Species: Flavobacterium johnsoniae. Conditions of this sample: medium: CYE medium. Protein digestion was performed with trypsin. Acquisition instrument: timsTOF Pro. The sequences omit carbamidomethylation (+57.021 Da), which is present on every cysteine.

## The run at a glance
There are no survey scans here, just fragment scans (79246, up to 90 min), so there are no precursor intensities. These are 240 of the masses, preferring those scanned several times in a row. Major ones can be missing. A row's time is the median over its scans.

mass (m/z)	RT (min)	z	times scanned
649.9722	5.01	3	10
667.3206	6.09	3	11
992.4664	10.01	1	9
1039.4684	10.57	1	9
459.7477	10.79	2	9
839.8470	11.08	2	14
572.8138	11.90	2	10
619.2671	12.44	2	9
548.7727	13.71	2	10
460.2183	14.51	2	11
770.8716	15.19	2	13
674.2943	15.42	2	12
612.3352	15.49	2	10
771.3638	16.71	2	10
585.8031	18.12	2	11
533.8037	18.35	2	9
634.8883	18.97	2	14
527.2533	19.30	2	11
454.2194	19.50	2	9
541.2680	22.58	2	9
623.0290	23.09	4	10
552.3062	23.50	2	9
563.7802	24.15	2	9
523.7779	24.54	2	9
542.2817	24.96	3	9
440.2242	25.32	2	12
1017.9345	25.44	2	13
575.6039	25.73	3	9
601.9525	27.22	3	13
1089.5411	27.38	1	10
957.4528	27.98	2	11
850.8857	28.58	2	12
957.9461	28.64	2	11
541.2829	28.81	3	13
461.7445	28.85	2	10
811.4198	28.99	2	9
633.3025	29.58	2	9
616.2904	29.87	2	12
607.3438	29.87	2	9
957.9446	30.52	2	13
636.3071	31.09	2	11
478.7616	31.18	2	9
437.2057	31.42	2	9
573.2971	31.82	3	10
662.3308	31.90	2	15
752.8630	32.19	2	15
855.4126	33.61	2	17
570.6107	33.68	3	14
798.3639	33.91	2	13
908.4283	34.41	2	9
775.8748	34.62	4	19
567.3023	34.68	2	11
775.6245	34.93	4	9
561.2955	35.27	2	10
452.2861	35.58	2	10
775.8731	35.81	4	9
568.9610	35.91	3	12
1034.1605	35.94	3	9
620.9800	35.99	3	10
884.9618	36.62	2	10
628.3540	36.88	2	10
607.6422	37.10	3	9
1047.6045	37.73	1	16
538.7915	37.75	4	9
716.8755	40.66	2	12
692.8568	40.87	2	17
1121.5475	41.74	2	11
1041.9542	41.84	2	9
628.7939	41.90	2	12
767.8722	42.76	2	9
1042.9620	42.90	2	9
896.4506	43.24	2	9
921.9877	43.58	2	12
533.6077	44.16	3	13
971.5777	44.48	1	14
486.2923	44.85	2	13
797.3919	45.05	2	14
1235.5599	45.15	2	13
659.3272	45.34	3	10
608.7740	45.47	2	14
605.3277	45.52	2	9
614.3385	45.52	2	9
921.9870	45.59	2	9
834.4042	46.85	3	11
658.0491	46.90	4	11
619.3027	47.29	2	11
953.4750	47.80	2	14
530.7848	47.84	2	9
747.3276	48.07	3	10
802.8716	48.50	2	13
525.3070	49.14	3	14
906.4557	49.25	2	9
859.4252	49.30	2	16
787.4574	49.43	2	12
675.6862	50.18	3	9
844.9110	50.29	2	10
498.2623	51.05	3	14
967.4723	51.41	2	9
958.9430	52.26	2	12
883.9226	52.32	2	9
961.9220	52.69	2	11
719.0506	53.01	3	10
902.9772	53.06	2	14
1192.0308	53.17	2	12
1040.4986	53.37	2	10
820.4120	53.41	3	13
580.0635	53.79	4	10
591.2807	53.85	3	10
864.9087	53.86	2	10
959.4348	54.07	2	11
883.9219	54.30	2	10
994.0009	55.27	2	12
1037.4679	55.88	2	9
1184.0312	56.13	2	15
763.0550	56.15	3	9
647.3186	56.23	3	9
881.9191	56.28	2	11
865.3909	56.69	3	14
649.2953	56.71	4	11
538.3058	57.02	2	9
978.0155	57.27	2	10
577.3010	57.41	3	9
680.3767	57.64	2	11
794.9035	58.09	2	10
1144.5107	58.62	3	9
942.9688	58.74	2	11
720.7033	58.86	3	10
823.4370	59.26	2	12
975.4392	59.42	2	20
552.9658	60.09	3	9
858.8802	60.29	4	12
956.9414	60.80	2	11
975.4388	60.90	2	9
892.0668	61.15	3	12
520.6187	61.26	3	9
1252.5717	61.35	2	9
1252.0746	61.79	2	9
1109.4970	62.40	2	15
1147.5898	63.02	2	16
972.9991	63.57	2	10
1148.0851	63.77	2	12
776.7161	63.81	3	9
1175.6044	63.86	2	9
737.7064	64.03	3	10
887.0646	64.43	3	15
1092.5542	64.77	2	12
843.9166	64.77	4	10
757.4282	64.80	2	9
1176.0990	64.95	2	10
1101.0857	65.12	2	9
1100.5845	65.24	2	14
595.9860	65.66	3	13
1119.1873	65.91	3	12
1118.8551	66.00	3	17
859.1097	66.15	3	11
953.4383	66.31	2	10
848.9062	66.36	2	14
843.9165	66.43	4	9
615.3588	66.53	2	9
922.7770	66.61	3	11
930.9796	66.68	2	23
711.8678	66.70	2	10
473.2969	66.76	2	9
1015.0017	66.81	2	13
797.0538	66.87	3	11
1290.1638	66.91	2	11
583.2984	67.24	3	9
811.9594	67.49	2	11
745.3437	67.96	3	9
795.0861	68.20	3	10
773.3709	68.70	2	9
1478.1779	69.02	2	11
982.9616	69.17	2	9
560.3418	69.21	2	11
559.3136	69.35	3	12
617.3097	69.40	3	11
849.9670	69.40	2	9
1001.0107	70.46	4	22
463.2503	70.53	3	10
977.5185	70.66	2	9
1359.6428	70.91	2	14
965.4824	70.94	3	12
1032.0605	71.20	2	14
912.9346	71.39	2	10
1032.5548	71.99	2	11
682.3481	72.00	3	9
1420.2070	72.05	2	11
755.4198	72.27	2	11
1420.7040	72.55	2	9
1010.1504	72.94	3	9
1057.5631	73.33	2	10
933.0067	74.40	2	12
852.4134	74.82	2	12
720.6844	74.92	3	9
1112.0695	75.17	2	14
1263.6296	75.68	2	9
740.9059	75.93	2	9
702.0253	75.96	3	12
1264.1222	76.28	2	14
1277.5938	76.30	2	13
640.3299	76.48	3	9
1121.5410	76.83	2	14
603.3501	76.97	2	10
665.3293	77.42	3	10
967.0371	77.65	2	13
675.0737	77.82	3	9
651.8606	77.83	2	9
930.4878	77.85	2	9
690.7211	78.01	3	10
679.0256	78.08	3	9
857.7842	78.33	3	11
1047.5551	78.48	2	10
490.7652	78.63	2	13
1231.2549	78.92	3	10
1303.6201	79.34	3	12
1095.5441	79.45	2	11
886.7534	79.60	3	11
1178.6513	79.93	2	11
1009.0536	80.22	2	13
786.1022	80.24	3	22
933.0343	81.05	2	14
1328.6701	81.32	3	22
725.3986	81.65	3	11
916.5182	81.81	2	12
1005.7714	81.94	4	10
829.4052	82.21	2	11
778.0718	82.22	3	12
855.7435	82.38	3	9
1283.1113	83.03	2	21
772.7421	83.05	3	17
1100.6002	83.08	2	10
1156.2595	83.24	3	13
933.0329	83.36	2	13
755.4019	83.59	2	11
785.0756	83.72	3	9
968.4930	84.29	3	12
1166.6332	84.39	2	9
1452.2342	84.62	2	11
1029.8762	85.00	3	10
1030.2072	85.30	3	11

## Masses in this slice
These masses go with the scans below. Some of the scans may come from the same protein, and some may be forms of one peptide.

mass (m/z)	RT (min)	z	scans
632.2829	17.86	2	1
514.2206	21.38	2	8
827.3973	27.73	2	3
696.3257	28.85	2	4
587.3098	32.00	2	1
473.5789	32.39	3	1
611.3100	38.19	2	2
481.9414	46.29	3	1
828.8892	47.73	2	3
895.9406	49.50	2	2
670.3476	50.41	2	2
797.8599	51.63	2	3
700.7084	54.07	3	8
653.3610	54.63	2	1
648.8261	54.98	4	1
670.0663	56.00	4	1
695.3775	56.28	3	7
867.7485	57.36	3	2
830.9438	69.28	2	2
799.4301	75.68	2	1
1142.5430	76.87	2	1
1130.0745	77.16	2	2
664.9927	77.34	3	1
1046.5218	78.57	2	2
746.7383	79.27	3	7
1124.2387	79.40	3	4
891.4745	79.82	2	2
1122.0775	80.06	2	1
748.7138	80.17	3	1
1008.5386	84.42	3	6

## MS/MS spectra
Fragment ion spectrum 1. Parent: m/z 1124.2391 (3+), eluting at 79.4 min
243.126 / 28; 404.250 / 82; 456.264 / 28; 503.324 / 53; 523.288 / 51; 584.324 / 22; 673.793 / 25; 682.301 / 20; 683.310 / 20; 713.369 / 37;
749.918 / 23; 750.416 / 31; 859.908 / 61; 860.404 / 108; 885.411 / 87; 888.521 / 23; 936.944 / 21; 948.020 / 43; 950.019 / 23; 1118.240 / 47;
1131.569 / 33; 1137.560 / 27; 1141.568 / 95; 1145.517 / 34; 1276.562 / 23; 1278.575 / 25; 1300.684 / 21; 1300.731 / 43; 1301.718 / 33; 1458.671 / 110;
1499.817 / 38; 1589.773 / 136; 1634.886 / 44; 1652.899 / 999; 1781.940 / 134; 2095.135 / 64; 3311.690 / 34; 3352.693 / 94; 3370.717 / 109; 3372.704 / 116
Plausible peptides:
1) VGIWQEGDPYMSILEPGPTGINQQGTVVGSIK | 0.90
Source protein: SusC-like TonB-dependent receptor (Fjoh_3882, A5FD25)
Identified fragments: 404.250 is y4; 503.324 is y5; 888.521 is y9; 1300.731 is y13; 749.918 is y15^2+; 1652.899 is y17; 1781.940 is y18; 948.020 is y19^2+; 2095.135 is y21; 456.264 is b4; 584.324 is b5; 713.369 is b6; 885.411 is b8; 1145.517 is b10; 1276.562 is b11; 1589.773 is b14; 1634.886 is y17-H2O; 1458.671 is b13-H2O; 1118.240 is p-H2O^3+; 3370.717 is p; 523.288 is internal PGPTGI; 750.416 is y15^2+ iso1

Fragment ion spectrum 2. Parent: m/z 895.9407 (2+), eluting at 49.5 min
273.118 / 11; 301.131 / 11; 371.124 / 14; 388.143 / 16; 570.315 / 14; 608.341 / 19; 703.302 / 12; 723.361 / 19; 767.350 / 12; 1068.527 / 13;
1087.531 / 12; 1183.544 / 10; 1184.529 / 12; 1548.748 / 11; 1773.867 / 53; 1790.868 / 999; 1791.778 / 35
Plausible peptides:
1) KNQQATFSYN(deam)GFSGIK | 0.60
Source protein: SusC-like TonB-dependent receptor (Fjoh_3882, A5FD25), if the peptide is right
Identified fragments: 608.341 is y6; 723.361 is y7; 1548.748 is y14; 1068.527 is b9; 1183.544 is b10

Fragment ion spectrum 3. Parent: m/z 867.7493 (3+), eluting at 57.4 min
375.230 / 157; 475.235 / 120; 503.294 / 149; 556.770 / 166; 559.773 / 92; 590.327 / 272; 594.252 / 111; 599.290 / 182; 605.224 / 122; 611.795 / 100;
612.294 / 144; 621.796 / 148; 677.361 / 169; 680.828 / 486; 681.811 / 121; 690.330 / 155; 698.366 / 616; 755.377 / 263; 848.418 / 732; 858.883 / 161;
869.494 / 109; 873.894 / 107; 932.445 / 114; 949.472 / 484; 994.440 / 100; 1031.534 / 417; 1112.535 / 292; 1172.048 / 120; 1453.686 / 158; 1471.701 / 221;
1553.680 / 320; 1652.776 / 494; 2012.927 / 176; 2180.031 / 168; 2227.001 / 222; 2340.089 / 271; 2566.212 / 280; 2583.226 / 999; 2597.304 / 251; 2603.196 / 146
Plausible peptides:
1) HTVNFVGLYSNEQYTGNSSQISR | 0.99
Source protein: SusC-like TonB-dependent receptor (Fjoh_3882, A5FD25)
Identified fragments: 375.230 is y3; 503.294 is y4; 590.327 is y5; 677.361 is y6; 848.418 is y8; 949.472 is y9; 475.235 is y9^2+; 1112.535 is y10; 556.770 is y10^2+; 599.290 is b5; 698.366 is b6; 755.377 is b7; 1031.534 is b9; 1652.776 is b14; 2227.001 is b20; 2340.089 is b21; 932.445 is y9-NH3; 611.795 is y11-H2O^2+; 612.294 is y11-NH3^2+; 1553.680 is y14-NH3; 858.883 is y15-NH3^2+; 1471.701 is b13-H2O

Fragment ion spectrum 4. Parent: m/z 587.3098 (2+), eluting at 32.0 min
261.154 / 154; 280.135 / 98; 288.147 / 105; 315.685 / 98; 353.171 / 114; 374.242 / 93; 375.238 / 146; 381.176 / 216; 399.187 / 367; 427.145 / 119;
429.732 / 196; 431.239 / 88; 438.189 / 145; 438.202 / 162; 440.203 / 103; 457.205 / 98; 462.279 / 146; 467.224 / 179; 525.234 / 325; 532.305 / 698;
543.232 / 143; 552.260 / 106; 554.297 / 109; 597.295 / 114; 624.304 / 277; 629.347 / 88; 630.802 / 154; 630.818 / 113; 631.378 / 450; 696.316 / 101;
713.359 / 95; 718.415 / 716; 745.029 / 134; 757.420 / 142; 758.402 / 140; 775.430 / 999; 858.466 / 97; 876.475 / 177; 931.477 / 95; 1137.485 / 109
Plausible peptides:
1) (pyro)-ESVTGSVASIGGK | 0.75
Source protein: SusC-like TonB-dependent receptor (Fjoh_3882, A5FD25), if the peptide is right
Identified fragments: 261.154 is y3; 374.242 is y4; 532.305 is y6; 631.378 is y7; 718.415 is y8; 775.430 is y9; 876.475 is y10; 399.187 is b4; 543.232 is b6; 713.359 is b8; 757.420 is y9-H2O; 758.402 is y9-NH3; 858.466 is y10-H2O; 429.732 is y10-H2O^2+; 280.135 is b3-H2O; 381.176 is b4-H2O; 438.202 is b5-H2O; 525.234 is b6-H2O; 624.304 is b7-H2O

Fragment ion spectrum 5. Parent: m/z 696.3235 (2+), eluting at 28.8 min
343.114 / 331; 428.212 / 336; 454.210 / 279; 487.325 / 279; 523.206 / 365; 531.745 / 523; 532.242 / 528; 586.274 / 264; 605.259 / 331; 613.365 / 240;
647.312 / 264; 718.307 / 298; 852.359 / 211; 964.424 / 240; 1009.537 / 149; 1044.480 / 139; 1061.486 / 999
Plausible peptides:
1) TTQPLCENCLR | 0.60
Source protein: Histidinol-phosphate aminotransferase (hisC, A5FFY0), if the peptide is right
Identified fragments: 964.424 is y7; 1061.486 is y8; 428.212 is b4; 1044.480 is y8-NH3; 586.274 is y9-H2O^2+

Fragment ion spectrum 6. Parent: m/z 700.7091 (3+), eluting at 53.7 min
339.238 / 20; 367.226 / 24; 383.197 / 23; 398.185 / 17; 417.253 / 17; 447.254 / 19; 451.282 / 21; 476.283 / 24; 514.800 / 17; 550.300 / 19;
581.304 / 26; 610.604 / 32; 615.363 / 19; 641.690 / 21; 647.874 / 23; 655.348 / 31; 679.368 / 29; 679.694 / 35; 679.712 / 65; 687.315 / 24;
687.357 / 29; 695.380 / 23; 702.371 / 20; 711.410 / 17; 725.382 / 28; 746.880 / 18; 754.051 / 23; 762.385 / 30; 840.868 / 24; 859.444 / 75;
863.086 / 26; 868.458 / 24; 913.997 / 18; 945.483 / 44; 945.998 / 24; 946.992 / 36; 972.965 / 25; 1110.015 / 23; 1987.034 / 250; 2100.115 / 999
Plausible peptides:
1) LPGVELTQTSSKPGAAM(ox)QIR | 0.90
Source protein: SusC-like TonB-dependent receptor (Fjoh_3882, A5FD25)
Identified fragments: 762.385 is y7; 859.444 is y8; 581.304 is y11^2+; 945.483 is y18^2+; 1987.034 is y19; 687.357 is y13-NH3^2+; 725.382 is b15-NH3^2+; 2100.115 is p

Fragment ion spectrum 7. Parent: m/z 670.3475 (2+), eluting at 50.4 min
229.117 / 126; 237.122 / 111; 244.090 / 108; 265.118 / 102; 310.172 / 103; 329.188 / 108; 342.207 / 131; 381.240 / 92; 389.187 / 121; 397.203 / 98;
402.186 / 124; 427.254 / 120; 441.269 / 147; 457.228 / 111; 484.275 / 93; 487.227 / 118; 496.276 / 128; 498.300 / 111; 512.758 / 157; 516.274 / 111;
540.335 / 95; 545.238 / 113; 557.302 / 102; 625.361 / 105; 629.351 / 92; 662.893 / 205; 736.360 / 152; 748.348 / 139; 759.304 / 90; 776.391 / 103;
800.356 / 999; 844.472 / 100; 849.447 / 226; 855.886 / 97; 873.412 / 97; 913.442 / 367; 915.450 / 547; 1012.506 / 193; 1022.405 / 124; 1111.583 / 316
Plausible peptides:
1) EVVVIGYGTQM(ox)K | 0.90
Source protein: SusC-like TonB-dependent receptor (Fjoh_3882, A5FD25)
Identified fragments: 800.356 is y7; 913.442 is y8; 457.228 is y8^2+; 1012.506 is y9; 1111.583 is y10; 229.117 is b2; 427.254 is b4; 540.335 is b5; 516.274 is y5-CH4SO; 736.360 is y7-CH4SO; 849.447 is y8-CH4SO; 310.172 is b3-H2O

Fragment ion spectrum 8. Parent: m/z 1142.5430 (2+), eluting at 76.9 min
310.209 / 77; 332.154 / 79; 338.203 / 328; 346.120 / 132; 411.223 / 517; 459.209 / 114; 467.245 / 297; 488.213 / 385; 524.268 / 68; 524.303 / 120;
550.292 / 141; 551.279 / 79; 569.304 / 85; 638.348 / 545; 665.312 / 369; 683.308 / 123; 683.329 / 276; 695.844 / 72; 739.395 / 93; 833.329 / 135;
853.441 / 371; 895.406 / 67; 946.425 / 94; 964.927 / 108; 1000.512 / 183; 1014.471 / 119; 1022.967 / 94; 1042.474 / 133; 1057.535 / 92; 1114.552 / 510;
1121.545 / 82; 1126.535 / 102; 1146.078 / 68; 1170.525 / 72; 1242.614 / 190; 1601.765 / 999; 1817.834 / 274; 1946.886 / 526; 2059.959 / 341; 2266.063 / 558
Plausible peptides:
1) (pyro)-QIIETDPDFQGGFNTNLTYK | 0.99
Source protein: SusC-like TonB-dependent receptor (Fjoh_3882, A5FD25)
Identified fragments: 411.223 is y3; 524.303 is y4; 638.348 is y5; 739.395 is y6; 853.441 is y7; 1000.512 is y8; 1057.535 is y9; 1114.552 is y10; 1242.614 is y11; 1601.765 is y14; 1817.834 is y16; 1946.886 is y17; 2059.959 is y18; 338.203 is b3; 467.245 is b4; 683.329 is b6; 895.406 is b8; 1042.474 is b9; 1170.525 is b10; 964.927 is y17-H2O^2+; 550.292 is b5-H2O; 551.279 is b5-NH3; 665.312 is b6-H2O; 310.209 is a3; 1014.471 is a9; 459.209 is internal IETD; 488.213 is internal PDFQ

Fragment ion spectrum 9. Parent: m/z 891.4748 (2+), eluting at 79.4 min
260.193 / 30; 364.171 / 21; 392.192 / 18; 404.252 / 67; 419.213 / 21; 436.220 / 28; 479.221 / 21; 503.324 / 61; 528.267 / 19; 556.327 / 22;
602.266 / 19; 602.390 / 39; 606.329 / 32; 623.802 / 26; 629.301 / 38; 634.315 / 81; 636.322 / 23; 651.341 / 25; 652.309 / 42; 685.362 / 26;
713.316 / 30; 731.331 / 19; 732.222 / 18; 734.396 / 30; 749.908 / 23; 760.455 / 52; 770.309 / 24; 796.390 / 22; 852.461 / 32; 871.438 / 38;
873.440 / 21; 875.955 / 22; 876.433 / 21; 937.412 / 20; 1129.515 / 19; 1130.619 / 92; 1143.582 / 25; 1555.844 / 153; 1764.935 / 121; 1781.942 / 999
Relative to scan 1, the neutral mass is about 1588.76 Da lighter. The peaks in common include scan 1's y4, y5 and y15^2+.
Plausible peptides:
1) EPGPTGINQQGTVVGSIK | 0.90
Source protein: SusC-like TonB-dependent receptor (Fjoh_3882, A5FD25)
Identified fragments: 260.193 is y2; 404.252 is y4; 503.324 is y5; 602.390 is y6; 760.455 is y8; 1130.619 is y11; 749.908 is y15^2+; 1555.844 is y16; 634.315 is b7-H2O; 876.433 is b9-H2O; 1781.942 is p

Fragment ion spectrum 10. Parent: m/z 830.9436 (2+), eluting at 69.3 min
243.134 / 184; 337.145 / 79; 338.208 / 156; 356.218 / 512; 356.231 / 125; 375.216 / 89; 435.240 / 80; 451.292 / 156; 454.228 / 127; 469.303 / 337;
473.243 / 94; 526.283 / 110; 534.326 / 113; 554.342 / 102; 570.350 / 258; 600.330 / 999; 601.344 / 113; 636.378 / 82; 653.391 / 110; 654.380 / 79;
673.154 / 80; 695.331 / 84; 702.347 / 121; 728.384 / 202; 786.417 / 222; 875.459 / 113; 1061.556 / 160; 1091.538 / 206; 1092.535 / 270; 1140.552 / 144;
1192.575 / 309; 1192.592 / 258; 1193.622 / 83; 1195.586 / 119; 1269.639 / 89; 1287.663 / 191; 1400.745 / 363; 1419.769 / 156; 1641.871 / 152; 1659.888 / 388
Plausible peptides:
1) EILLTTDFQPQVEK | 0.99
Source protein: Histidinol-phosphate aminotransferase (hisC, A5FFY0)
Identified fragments: 375.216 is y3; 600.330 is y5; 728.384 is y6; 875.459 is y7; 1091.538 is y9; 1192.592 is y10; 243.134 is b2; 356.218 is b3; 469.303 is b4; 570.350 is b5; 786.417 is b7; 1061.556 is b9; 1287.663 is y11-H2O; 1400.745 is y12-H2O; 338.208 is b3-H2O; 451.292 is b4-H2O; 653.391 is b6-H2O; 1269.639 is b11-NH3; 454.228 is internal PQVE; 1092.535 is y9 iso1

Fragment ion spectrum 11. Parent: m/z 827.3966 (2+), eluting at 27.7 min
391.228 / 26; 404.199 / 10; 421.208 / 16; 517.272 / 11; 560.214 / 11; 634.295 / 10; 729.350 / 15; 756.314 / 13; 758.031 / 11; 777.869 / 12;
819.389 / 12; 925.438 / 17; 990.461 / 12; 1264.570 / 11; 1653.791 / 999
Plausible peptides:
1) VKYTGDFNPDGSPTR | 0.90
Source protein: SusC-like TonB-dependent receptor (Fjoh_3882, A5FD25)
Identified fragments: 517.272 is y5; 729.350 is y7; 990.461 is y9; 925.438 is b8; 1653.791 is p

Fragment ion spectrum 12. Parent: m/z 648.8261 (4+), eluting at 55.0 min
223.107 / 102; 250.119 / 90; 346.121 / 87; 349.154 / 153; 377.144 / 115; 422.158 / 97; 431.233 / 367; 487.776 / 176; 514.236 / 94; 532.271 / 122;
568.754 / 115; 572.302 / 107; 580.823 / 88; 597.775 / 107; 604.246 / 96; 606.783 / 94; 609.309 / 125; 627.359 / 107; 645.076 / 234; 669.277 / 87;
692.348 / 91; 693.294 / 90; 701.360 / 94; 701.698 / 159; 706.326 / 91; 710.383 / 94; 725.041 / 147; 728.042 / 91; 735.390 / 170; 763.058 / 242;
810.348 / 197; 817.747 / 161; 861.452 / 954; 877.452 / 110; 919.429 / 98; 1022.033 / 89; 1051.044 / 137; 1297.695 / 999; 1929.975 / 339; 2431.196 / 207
Plausible peptides:
1) GSYNAGLGYYKEESVLPGQKFER | 0.60
Source protein: SusC-like TonB-dependent receptor (Fjoh_3882, A5FD25), if the peptide is right
Identified fragments: 861.452 is y7; 431.233 is y7^2+; 487.776 is y8^2+; 580.823 is y10^2+; 1929.975 is y16; 1022.033 is y17^2+; 701.360 is y12-NH3^2+; 2431.196 is y21-NH3

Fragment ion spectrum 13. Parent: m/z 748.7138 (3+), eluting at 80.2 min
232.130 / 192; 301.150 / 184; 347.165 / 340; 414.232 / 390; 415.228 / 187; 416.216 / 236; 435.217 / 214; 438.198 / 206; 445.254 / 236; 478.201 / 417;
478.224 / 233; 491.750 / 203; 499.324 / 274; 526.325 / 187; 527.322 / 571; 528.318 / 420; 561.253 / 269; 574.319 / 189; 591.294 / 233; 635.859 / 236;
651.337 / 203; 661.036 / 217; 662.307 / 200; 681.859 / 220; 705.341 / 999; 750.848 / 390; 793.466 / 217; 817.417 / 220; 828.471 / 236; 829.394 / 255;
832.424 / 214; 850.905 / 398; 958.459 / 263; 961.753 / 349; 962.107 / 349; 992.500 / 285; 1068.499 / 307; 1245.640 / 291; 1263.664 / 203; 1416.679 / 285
Plausible peptides:
1) SGGVLISTLYGGASYLNLMN(deam)GR | 0.85
Source protein: SusC-like TonB-dependent receptor (Fjoh_3882, A5FD25)
Identified fragments: 347.165 is y3; 478.201 is y4; 591.294 is y5; 705.341 is y6; 1068.499 is y9; 1416.679 is y13; 301.150 is b4; 414.232 is b5; 527.322 is b6; 828.471 is b9; 1263.664 is b14; 850.905 is y16-NH3^2+; 1245.640 is b14-H2O; 499.324 is a6

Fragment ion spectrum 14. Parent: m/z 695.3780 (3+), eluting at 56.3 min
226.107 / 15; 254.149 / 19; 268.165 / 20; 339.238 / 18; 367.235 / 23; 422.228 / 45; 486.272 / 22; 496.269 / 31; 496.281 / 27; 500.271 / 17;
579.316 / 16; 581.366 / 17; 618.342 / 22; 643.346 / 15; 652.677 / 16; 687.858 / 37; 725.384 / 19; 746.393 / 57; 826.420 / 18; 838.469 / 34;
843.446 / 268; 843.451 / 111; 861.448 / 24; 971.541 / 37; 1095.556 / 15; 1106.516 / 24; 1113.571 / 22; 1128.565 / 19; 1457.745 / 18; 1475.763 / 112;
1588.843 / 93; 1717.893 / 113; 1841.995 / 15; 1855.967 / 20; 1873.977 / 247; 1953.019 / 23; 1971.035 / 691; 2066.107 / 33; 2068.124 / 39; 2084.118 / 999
Compared with scan 6, the neutral mass is about 15.99 Da lighter. Moved by the same mass: scan 6's y7 to 746.393, y8 to 843.451, y19 to 1971.035.
Plausible peptides:
1) LPGVELTQTSSKPGAAMQIR | 0.99
Source protein: SusC-like TonB-dependent receptor (Fjoh_3882, A5FD25)
Identified fragments: 618.342 is y5; 746.393 is y7; 843.451 is y8; 422.228 is y8^2+; 971.541 is y9; 486.272 is y9^2+; 687.858 is y13^2+; 1475.763 is y14; 1588.843 is y15; 1717.893 is y16; 1873.977 is y18; 1971.035 is y19; 268.165 is b3; 367.235 is b4; 496.281 is b5; 838.469 is b8; 1113.571 is b11; 826.420 is y8-NH3; 1128.565 is y11-NH3; 1457.745 is y14-H2O; 1855.967 is y18-H2O; 1953.019 is y19-H2O; 1095.556 is b11-H2O; 725.384 is b15-NH3^2+; 339.238 is a4; 2084.118 is p; 254.149 is internal PGV

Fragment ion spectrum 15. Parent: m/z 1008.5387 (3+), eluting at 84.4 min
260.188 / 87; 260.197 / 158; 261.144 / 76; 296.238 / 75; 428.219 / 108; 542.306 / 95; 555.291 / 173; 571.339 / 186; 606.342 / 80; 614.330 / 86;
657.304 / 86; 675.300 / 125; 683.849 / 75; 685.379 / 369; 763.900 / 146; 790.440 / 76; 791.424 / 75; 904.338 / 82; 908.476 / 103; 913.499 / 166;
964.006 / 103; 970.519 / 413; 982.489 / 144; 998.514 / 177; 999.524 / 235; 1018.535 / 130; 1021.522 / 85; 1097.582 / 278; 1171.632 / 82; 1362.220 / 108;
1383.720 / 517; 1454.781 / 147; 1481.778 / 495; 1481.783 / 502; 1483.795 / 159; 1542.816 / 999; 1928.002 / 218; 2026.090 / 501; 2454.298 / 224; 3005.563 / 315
Plausible peptides:
1) SLTGSNDPLIVLDGVPFAGSIGDINPVDIK | 0.90
Source protein: SusC-like TonB-dependent receptor (Fjoh_3882, A5FD25)
Identified fragments: 260.197 is y2; 571.339 is y5; 913.499 is y8; 970.519 is y9; 542.306 is y10^2+; 614.330 is y12^2+; 1542.816 is y15; 964.006 is y19^2+; 2026.090 is y20; 675.300 is b7; 998.514 is b10; 1097.582 is b11; 1481.783 is b15

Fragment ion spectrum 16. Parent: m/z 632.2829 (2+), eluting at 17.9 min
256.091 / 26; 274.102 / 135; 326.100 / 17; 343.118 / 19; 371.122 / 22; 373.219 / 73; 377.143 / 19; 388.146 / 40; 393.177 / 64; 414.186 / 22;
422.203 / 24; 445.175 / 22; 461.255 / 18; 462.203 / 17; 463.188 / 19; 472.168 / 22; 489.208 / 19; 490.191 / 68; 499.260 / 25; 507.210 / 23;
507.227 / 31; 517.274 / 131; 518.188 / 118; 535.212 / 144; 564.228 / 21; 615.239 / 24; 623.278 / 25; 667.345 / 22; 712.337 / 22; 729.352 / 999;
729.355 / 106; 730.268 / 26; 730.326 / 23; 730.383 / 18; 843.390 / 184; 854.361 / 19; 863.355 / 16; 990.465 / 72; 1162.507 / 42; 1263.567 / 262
Compared with scan 11, this peptide measures about 390.23 Da lighter. Recurring here: scan 11's y5, y7 and y9. Shifted by that mass: that scan's b8 to 535.212 (b5 here).
Plausible peptides:
1) TGDFNPDGSPTR | 0.99
Source protein: SusC-like TonB-dependent receptor (Fjoh_3882, A5FD25)
Identified fragments: 373.219 is y3; 517.274 is y5; 729.352 is y7; 843.390 is y8; 422.203 is y8^2+; 990.465 is y9; 1162.507 is y11; 274.102 is b3; 535.212 is b5; 499.260 is y5-H2O; 712.337 is y7-NH3; 256.091 is b3-H2O; 518.188 is b5-NH3; 615.239 is b6-NH3; 730.268 is b7-NH3; 623.278 is p-H2O^2+; 377.143 is internal DFN

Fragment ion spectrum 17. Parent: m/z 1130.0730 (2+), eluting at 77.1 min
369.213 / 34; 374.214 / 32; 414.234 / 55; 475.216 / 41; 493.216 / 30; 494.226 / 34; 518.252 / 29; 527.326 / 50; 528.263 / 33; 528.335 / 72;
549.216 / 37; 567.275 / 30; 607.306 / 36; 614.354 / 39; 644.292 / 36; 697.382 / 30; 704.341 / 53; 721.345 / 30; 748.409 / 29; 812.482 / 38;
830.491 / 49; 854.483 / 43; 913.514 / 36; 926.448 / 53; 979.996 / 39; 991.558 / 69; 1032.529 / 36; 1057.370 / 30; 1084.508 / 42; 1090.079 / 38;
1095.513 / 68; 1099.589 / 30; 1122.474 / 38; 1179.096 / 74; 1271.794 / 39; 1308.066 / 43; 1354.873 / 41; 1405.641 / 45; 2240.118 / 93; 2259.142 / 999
Compared with scan 13, the neutral mass is about 15.01 Da heavier. The peaks in common include that scan's b5 and b6. Moved by the same mass: scan 13's y4 to 493.216.
Plausible peptides:
1) SGGVLISTLYGGASYLNLM(ox)NGR | 0.90
Source protein: SusC-like TonB-dependent receptor (Fjoh_3882, A5FD25)
Identified fragments: 493.216 is y4; 979.996 is y18^2+; 414.234 is b5; 527.326 is b6; 614.354 is b7; 991.558 is b10; 697.382 is b8-H2O; 2259.142 is p

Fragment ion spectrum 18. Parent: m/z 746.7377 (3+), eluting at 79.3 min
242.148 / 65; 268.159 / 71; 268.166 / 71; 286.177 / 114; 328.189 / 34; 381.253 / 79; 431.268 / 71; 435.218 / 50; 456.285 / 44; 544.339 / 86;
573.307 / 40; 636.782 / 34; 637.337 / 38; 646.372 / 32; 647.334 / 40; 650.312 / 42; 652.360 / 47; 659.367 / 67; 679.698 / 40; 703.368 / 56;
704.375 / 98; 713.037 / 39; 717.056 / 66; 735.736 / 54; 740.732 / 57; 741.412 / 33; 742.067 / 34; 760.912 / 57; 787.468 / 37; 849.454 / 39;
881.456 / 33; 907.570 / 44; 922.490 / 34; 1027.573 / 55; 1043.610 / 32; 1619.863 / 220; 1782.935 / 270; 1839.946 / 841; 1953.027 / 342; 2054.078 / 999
Plausible peptides:
1) ALTLGYTLDQDFIKDLGINK | 0.99
Source protein: SusC-like TonB-dependent receptor (Fjoh_3882, A5FD25)
Identified fragments: 431.268 is y4; 544.339 is y5; 659.367 is y6; 787.468 is y7; 703.368 is y12^2+; 1619.863 is y14; 1782.935 is y15; 1839.946 is y16; 1953.027 is y17; 2054.078 is y18; 286.177 is b3; 456.285 is b5; 573.307 is y10-NH3^2+; 637.337 is y11-NH3^2+; 268.166 is b3-H2O; 381.253 is b4-H2O; 740.732 is p-H2O^3+

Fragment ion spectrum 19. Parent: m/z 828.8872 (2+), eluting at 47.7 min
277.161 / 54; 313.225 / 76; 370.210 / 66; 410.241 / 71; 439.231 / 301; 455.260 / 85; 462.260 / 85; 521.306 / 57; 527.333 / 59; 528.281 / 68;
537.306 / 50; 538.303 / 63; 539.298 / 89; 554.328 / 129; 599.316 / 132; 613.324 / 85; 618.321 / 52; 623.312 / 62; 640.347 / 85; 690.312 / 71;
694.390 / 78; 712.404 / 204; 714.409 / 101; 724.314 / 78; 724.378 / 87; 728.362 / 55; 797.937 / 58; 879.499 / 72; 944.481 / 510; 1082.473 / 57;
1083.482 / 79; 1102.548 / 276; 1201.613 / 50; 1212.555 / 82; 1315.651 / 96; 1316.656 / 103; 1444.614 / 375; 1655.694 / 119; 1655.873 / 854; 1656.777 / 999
Plausible peptides:
1) IVSM(ox)GADDQWVYTR | 0.90
Source protein: SusC-like TonB-dependent receptor (Fjoh_3882, A5FD25)
Identified fragments: 439.231 is y3; 538.303 is y4; 724.378 is y5; 1444.614 is y12; 690.312 is b7; 1656.777 is p
Probable co-eluting peptide: IAGVNVSAPVTGPSGSSR (2+), giving 455.260 is b5; 554.328 is b6; 712.404 is b8; 944.481 is y10; 1102.548 is y12; 1201.613 is y13

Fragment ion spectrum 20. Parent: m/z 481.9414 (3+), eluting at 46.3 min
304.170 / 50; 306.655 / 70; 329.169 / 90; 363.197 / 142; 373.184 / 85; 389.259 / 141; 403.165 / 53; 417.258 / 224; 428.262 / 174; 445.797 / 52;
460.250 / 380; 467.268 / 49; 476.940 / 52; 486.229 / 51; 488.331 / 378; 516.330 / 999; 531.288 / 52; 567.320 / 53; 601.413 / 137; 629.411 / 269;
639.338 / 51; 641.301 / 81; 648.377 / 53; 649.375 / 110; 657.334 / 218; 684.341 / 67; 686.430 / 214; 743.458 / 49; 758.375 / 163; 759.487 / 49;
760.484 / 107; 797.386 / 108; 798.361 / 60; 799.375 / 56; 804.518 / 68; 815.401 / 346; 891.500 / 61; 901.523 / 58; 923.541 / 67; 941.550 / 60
Plausible peptides:
1) RFLVIGTNT(-h2o)PSTR | 0.90
Source protein: SusC-like TonB-dependent receptor (Fjoh_3882, A5FD25)
Identified fragments: 363.197 is y3; 460.250 is y4; 657.334 is y6; 329.169 is y6^2+; 758.375 is y7; 815.401 is y8; 417.258 is b3; 516.330 is b4; 629.411 is b5; 686.430 is b6; 901.523 is b8; 797.386 is y8-H2O; 798.361 is y8-NH3; 389.259 is a3; 488.331 is a4; 601.413 is a5

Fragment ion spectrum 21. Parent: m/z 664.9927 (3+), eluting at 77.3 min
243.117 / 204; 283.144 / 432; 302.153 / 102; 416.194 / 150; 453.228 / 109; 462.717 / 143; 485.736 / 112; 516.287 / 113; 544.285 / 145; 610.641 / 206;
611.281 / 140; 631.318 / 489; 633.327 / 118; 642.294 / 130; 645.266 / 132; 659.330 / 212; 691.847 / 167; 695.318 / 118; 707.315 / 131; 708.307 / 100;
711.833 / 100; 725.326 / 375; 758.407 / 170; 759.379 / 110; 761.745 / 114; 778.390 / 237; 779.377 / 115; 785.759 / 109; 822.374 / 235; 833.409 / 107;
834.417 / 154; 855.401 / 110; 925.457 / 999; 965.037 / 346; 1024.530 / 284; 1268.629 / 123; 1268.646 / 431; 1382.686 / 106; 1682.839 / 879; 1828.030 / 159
Plausible peptides:
1) YFTAQNPFVFFSPYHK | 0.99
Source protein: SusC-like TonB-dependent receptor (Fjoh_3882, A5FD25)
Identified fragments: 544.285 is y4; 631.318 is y5; 778.390 is y6; 925.457 is y7; 1024.530 is y8; 1268.646 is y10; 1382.686 is y11; 691.847 is y11^2+; 1682.839 is y14; 610.641 is y15^3+; 611.281 is b5; 725.326 is b6; 822.374 is b7; 833.409 is y14-NH3^2+; 707.315 is b6-H2O; 708.307 is b6-NH3; 283.144 is a2

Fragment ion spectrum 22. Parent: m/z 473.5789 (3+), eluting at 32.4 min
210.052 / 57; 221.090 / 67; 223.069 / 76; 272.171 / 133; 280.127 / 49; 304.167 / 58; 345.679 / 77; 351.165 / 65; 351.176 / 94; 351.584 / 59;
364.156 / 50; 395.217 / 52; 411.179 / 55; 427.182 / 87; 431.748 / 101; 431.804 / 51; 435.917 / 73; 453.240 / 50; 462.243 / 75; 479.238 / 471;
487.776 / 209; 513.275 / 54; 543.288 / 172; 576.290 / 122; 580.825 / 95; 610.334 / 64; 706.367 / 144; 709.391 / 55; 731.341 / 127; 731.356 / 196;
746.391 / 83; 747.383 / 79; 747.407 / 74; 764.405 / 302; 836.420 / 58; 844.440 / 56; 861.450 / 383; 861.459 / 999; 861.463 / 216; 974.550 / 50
Plausible peptides:
1) EESVLPGQKFER | 0.90
Source protein: SusC-like TonB-dependent receptor (Fjoh_3882, A5FD25)
Identified fragments: 304.167 is y2; 764.405 is y6; 861.459 is y7; 974.550 is y8; 487.776 is y8^2+; 580.825 is y10^2+; 345.679 is y5-NH3^2+; 746.391 is y6-H2O; 747.383 is y6-NH3; 844.440 is y7-NH3; 427.182 is b4-H2O
Probable co-eluting peptide: NHVQPIGMGVDPR (3+), giving 272.171 is y2; 351.176 is b3; 479.238 is b4; 543.288 is y5; 576.290 is b5; 731.356 is y7

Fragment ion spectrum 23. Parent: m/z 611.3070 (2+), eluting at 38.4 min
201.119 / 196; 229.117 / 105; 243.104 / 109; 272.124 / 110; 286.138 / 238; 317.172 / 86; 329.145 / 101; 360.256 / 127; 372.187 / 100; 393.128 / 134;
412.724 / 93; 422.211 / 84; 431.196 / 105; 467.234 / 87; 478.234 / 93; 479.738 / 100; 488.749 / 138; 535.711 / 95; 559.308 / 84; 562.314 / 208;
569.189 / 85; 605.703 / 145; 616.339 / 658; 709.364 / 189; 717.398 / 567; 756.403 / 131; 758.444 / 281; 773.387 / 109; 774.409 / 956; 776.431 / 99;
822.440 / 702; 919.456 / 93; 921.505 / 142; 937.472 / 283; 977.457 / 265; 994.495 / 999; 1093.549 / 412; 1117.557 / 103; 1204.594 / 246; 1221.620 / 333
Plausible peptides:
1) GAN(deam)GVIM(ox)ITSNK | 0.95
Source protein: SusC-like TonB-dependent receptor (Fjoh_3882, A5FD25)
Identified fragments: 562.314 is y5; 709.364 is y6; 822.440 is y7; 921.505 is y8; 1093.549 is y10; 773.387 is b8; 758.444 is y7-CH4SO; 1221.620 is p

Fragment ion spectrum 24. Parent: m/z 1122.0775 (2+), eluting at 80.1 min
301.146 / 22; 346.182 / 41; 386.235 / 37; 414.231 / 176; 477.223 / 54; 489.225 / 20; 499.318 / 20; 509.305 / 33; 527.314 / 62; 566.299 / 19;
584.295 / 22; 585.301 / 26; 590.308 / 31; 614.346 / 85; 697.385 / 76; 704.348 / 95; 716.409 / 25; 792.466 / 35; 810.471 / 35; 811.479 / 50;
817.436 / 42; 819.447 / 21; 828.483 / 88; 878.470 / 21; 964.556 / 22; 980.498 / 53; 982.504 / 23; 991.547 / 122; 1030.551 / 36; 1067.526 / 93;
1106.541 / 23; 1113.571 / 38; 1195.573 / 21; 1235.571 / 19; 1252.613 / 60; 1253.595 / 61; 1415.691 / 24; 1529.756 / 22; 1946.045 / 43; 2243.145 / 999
Against scan 13, the neutral mass is about 0.98 Da lighter. The peaks in common include that scan's b4, b5, b6 and b9. Moved by the same mass: scan 13's y3 to 346.182, y4 to 477.223, y5 to 590.308, y6 to 704.348, y9 to 1067.526.
Plausible peptides:
1) SGGVLISTLYGGASYLNLMNGR | 0.99
Source protein: SusC-like TonB-dependent receptor (Fjoh_3882, A5FD25)
Identified fragments: 346.182 is y3; 477.223 is y4; 590.308 is y5; 704.348 is y6; 817.436 is y7; 980.498 is y8; 1067.526 is y9; 1195.573 is y11; 1252.613 is y12; 1415.691 is y13; 301.146 is b4; 414.231 is b5; 527.314 is b6; 614.346 is b7; 828.483 is b9; 991.547 is b10; 1235.571 is y12-NH3; 509.305 is b6-H2O; 697.385 is b8-H2O; 810.471 is b9-H2O; 1030.551 is b11-H2O; 1113.571 is p-NH3^2+; 2243.145 is p

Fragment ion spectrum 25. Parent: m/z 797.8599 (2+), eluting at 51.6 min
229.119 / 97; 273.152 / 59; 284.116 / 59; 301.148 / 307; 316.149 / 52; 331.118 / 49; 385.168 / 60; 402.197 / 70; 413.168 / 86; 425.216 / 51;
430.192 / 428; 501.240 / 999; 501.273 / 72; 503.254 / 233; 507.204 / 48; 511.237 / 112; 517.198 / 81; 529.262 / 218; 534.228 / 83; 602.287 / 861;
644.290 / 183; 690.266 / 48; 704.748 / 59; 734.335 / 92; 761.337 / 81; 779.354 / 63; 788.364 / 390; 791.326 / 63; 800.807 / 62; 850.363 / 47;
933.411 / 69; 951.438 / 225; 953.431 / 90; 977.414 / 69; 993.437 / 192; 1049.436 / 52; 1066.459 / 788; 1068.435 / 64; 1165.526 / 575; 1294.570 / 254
Plausible peptides:
1) SNVEVDYWTPDNR | 0.99
Source protein: SusC-like TonB-dependent receptor (Fjoh_3882, A5FD25)
Identified fragments: 501.240 is y4; 602.287 is y5; 788.364 is y6; 951.438 is y7; 1066.459 is y8; 1165.526 is y9; 1294.570 is y10; 301.148 is b3; 430.192 is b4; 529.262 is b5; 644.290 is b6; 993.437 is b8; 933.411 is y7-H2O; 1049.436 is y8-NH3; 413.168 is b4-NH3; 273.152 is a3; 402.197 is a4; 229.119 is internal VE; 507.204 is internal EVDY

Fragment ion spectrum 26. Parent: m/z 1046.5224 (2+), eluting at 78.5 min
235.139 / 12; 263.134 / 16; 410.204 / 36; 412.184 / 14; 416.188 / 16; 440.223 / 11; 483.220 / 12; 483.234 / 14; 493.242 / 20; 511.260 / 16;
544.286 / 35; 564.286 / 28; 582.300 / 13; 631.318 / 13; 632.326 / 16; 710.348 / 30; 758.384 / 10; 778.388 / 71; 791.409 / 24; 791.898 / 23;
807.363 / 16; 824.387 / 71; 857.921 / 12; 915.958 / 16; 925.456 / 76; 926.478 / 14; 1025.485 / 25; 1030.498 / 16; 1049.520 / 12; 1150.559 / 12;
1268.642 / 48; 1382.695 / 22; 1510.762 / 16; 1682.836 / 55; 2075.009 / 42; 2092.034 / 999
Against scan 21, this peptide measures about 99.07 Da heavier. Shared peaks include that scan's y4, y5, y6, y7, y10, y11 and y14. Shifted by that mass: scan 21's b5 to 710.348 (b6 here), b6 to 824.387 (b7 here).
Plausible peptides:
1) VYFTAQNPFVFFSPYHK | 0.99
Source protein: SusC-like TonB-dependent receptor (Fjoh_3882, A5FD25)
Identified fragments: 544.286 is y4; 631.318 is y5; 778.388 is y6; 925.456 is y7; 1268.642 is y10; 1382.695 is y11; 1510.762 is y12; 791.409 is y13^2+; 1682.836 is y14; 263.134 is b2; 410.204 is b3; 511.260 is b4; 582.300 is b5; 710.348 is b6; 824.387 is b7; 493.242 is b4-H2O; 564.286 is b5-H2O; 807.363 is b7-NH3; 1150.559 is b10-NH3; 2092.034 is p; 412.184 is internal YFT; 483.220 is internal YFTA

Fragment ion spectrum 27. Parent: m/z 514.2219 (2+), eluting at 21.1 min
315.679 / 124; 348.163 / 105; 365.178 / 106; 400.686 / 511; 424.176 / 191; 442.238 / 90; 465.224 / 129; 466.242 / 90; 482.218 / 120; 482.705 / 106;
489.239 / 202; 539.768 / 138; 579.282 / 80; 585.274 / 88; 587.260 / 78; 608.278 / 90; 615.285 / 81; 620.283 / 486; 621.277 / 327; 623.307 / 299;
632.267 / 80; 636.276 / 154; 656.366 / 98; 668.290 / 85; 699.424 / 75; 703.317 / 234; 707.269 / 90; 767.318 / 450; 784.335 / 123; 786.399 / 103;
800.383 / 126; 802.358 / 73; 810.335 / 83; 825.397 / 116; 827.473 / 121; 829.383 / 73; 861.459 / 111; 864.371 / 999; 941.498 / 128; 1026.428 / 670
Plausible peptides:
1) YPMM(ox)NAER | 0.50
2) YPM(ox)MNAER | 0.45
The fragments leave the site open.
Source protein: SusC-like TonB-dependent receptor (Fjoh_3882, A5FD25)
Identified fragments (top candidate): 489.239 is y4; 636.276 is y5; 767.318 is y6; 864.371 is y7; 703.317 is y6-CH4SO; 424.176 is y7-NH3^2+; 482.218 is p-CH4SO^2+

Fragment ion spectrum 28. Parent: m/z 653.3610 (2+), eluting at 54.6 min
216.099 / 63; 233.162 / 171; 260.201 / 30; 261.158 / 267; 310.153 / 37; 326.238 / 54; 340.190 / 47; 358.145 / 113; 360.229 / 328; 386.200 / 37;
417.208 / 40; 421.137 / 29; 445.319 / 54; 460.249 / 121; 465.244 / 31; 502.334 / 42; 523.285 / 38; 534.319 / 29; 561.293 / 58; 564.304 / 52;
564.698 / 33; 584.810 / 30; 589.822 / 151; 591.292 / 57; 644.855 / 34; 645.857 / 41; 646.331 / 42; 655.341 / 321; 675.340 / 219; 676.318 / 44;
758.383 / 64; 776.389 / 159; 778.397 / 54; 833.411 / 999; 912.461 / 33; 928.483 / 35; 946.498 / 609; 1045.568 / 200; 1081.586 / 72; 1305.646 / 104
Plausible peptides:
1) FLVIGTNTPSTR | 0.99
Source protein: SusC-like TonB-dependent receptor (Fjoh_3882, A5FD25)
Identified fragments: 460.249 is y4; 561.293 is y5; 675.340 is y6; 776.389 is y7; 833.411 is y8; 417.208 is y8^2+; 946.498 is y9; 1045.568 is y10; 523.285 is y10^2+; 261.158 is b2; 360.229 is b3; 758.383 is y7-H2O; 928.483 is y9-H2O; 465.244 is y9-NH3^2+; 233.162 is a2; 644.855 is p-NH3^2+; 216.099 is internal TN; 386.200 is internal IGTN

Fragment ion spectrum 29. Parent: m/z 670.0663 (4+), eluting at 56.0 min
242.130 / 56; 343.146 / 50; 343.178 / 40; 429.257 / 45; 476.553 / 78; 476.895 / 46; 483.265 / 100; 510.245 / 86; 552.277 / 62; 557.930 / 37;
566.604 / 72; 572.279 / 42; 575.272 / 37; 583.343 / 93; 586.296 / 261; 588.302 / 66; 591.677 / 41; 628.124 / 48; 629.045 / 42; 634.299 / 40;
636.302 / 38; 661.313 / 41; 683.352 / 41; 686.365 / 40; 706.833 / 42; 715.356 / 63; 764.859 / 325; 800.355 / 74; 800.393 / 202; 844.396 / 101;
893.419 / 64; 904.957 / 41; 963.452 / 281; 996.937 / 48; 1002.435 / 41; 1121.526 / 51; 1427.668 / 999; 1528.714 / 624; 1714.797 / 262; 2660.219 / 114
Plausible peptides:
1) RSNVEVDYWTPDNRDAEFPNPR | 0.90
Source protein: SusC-like TonB-dependent receptor (Fjoh_3882, A5FD25)
Identified fragments: 483.265 is y4; 1427.668 is y12; 476.553 is y12^3+; 1528.714 is y13; 764.859 is y13^2+; 510.245 is y13^3+; 1714.797 is y14; 572.279 is y14^3+; 996.937 is y16^2+; 586.296 is b5; 343.178 is b6^2+; 800.393 is b7; 963.452 is b8; 575.272 is b9^2+

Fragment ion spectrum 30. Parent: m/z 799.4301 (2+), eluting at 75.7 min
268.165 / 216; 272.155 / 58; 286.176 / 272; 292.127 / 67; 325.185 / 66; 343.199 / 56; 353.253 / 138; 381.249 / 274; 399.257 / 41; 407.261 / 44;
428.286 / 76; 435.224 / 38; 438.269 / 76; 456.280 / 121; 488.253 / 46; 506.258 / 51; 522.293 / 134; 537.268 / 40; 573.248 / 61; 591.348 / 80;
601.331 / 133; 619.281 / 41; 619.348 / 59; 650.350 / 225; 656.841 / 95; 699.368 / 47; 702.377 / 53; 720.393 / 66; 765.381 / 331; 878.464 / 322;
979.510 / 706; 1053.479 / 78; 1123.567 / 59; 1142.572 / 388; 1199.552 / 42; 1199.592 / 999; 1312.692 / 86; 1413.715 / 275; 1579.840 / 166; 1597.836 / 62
Compared with scan 18, the neutral mass is about 640.35 Da lighter. The peaks in common include scan 18's b3 and b5. Shifted by that mass: scan 18's y14 to 979.510 (y8 here), y15 to 1142.572 (y9 here), y16 to 1199.592 (y10 here), y17 to 1312.692 (y11 here), y18 to 1413.715 (y12 here).
Plausible peptides:
1) ALTLGYTLDQDFIK | 0.99
Source protein: SusC-like TonB-dependent receptor (Fjoh_3882, A5FD25)
Identified fragments: 407.261 is y3; 522.293 is y4; 650.350 is y5; 765.381 is y6; 878.464 is y7; 979.510 is y8; 1142.572 is y9; 1199.592 is y10; 1312.692 is y11; 656.841 is y11^2+; 1413.715 is y12; 286.176 is b3; 399.257 is b4; 456.280 is b5; 619.348 is b6; 720.393 is b7; 268.165 is b3-H2O; 381.249 is b4-H2O; 438.269 is b5-H2O; 601.331 is b6-H2O; 702.377 is b7-H2O; 428.286 is a5; 591.348 is a6; 435.224 is internal TLGY

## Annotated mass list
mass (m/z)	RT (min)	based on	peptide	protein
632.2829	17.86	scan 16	TGDFNPDGSPTR	SusC-like TonB-dependent receptor (A5FD25)
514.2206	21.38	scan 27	YPMM(ox)NAER (site uncertain)	SusC-like TonB-dependent receptor (A5FD25)
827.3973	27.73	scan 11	VKYTGDFNPDGSPTR	SusC-like TonB-dependent receptor (A5FD25)
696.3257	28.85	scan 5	TTQPLCENCLR (uncertain)	hisC, if the peptide is right
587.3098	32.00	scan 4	(pyro)-ESVTGSVASIGGK (uncertain)	SusC-like TonB-dependent receptor (A5FD25), if the peptide is right
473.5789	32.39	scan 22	EESVLPGQKFER	SusC-like TonB-dependent receptor (A5FD25)
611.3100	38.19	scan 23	GAN(deam)GVIM(ox)ITSNK	SusC-like TonB-dependent receptor (A5FD25)
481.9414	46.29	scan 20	RFLVIGTNT(-h2o)PSTR	SusC-like TonB-dependent receptor (A5FD25)
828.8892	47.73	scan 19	IVSM(ox)GADDQWVYTR	SusC-like TonB-dependent receptor (A5FD25)
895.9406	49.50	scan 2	KNQQATFSYN(deam)GFSGIK (uncertain)	SusC-like TonB-dependent receptor (A5FD25), if the peptide is right
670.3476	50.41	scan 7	EVVVIGYGTQM(ox)K	SusC-like TonB-dependent receptor (A5FD25)
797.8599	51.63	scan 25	SNVEVDYWTPDNR	SusC-like TonB-dependent receptor (A5FD25)
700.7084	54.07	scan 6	LPGVELTQTSSKPGAAM(ox)QIR	SusC-like TonB-dependent receptor (A5FD25)
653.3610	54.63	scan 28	FLVIGTNTPSTR	SusC-like TonB-dependent receptor (A5FD25)
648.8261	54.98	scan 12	GSYNAGLGYYKEESVLPGQKFER (uncertain)	SusC-like TonB-dependent receptor (A5FD25), if the peptide is right
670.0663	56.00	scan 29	RSNVEVDYWTPDNRDAEFPNPR	SusC-like TonB-dependent receptor (A5FD25)
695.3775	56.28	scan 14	LPGVELTQTSSKPGAAMQIR	SusC-like TonB-dependent receptor (A5FD25)
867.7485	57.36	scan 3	HTVNFVGLYSNEQYTGNSSQISR	SusC-like TonB-dependent receptor (A5FD25)
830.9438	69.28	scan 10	EILLTTDFQPQVEK	hisC
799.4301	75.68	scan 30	ALTLGYTLDQDFIK	SusC-like TonB-dependent receptor (A5FD25)
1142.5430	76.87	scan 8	(pyro)-QIIETDPDFQGGFNTNLTYK	SusC-like TonB-dependent receptor (A5FD25)
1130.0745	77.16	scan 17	SGGVLISTLYGGASYLNLM(ox)NGR	SusC-like TonB-dependent receptor (A5FD25)
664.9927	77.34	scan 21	YFTAQNPFVFFSPYHK	SusC-like TonB-dependent receptor (A5FD25)
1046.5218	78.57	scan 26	VYFTAQNPFVFFSPYHK	SusC-like TonB-dependent receptor (A5FD25)
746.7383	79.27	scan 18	ALTLGYTLDQDFIKDLGINK	SusC-like TonB-dependent receptor (A5FD25)
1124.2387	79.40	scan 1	VGIWQEGDPYMSILEPGPTGINQQGTVVGSIK	SusC-like TonB-dependent receptor (A5FD25)
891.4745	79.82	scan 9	EPGPTGINQQGTVVGSIK	SusC-like TonB-dependent receptor (A5FD25)
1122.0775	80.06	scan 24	SGGVLISTLYGGASYLNLMNGR	SusC-like TonB-dependent receptor (A5FD25)
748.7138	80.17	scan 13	SGGVLISTLYGGASYLNLMN(deam)GR	SusC-like TonB-dependent receptor (A5FD25)
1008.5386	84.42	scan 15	SLTGSNDPLIVLDGVPFAGSIGDINPVDIK	SusC-like TonB-dependent receptor (A5FD25)

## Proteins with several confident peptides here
- Scans 1, 3, 6, 7, 8, 9, 11, 13, 14, 15, 16, 17, 18, 19, 20, 21, 22, 23, 24, 25, 26, 27, 28, 29 and 30: 22 peptides of SusC-like TonB-dependent receptor (Fjoh_3882, A5FD25). These scans cover residues 111-122, 153-172, 178-207, 225-236, 260-267, 327-338, 395-408, 503-525, 792-838, 846-865, 877-920, 946-965, 968-984 and 1008-1020 of its 1030 residues. Scans 2, 4 and 12 may belong here too.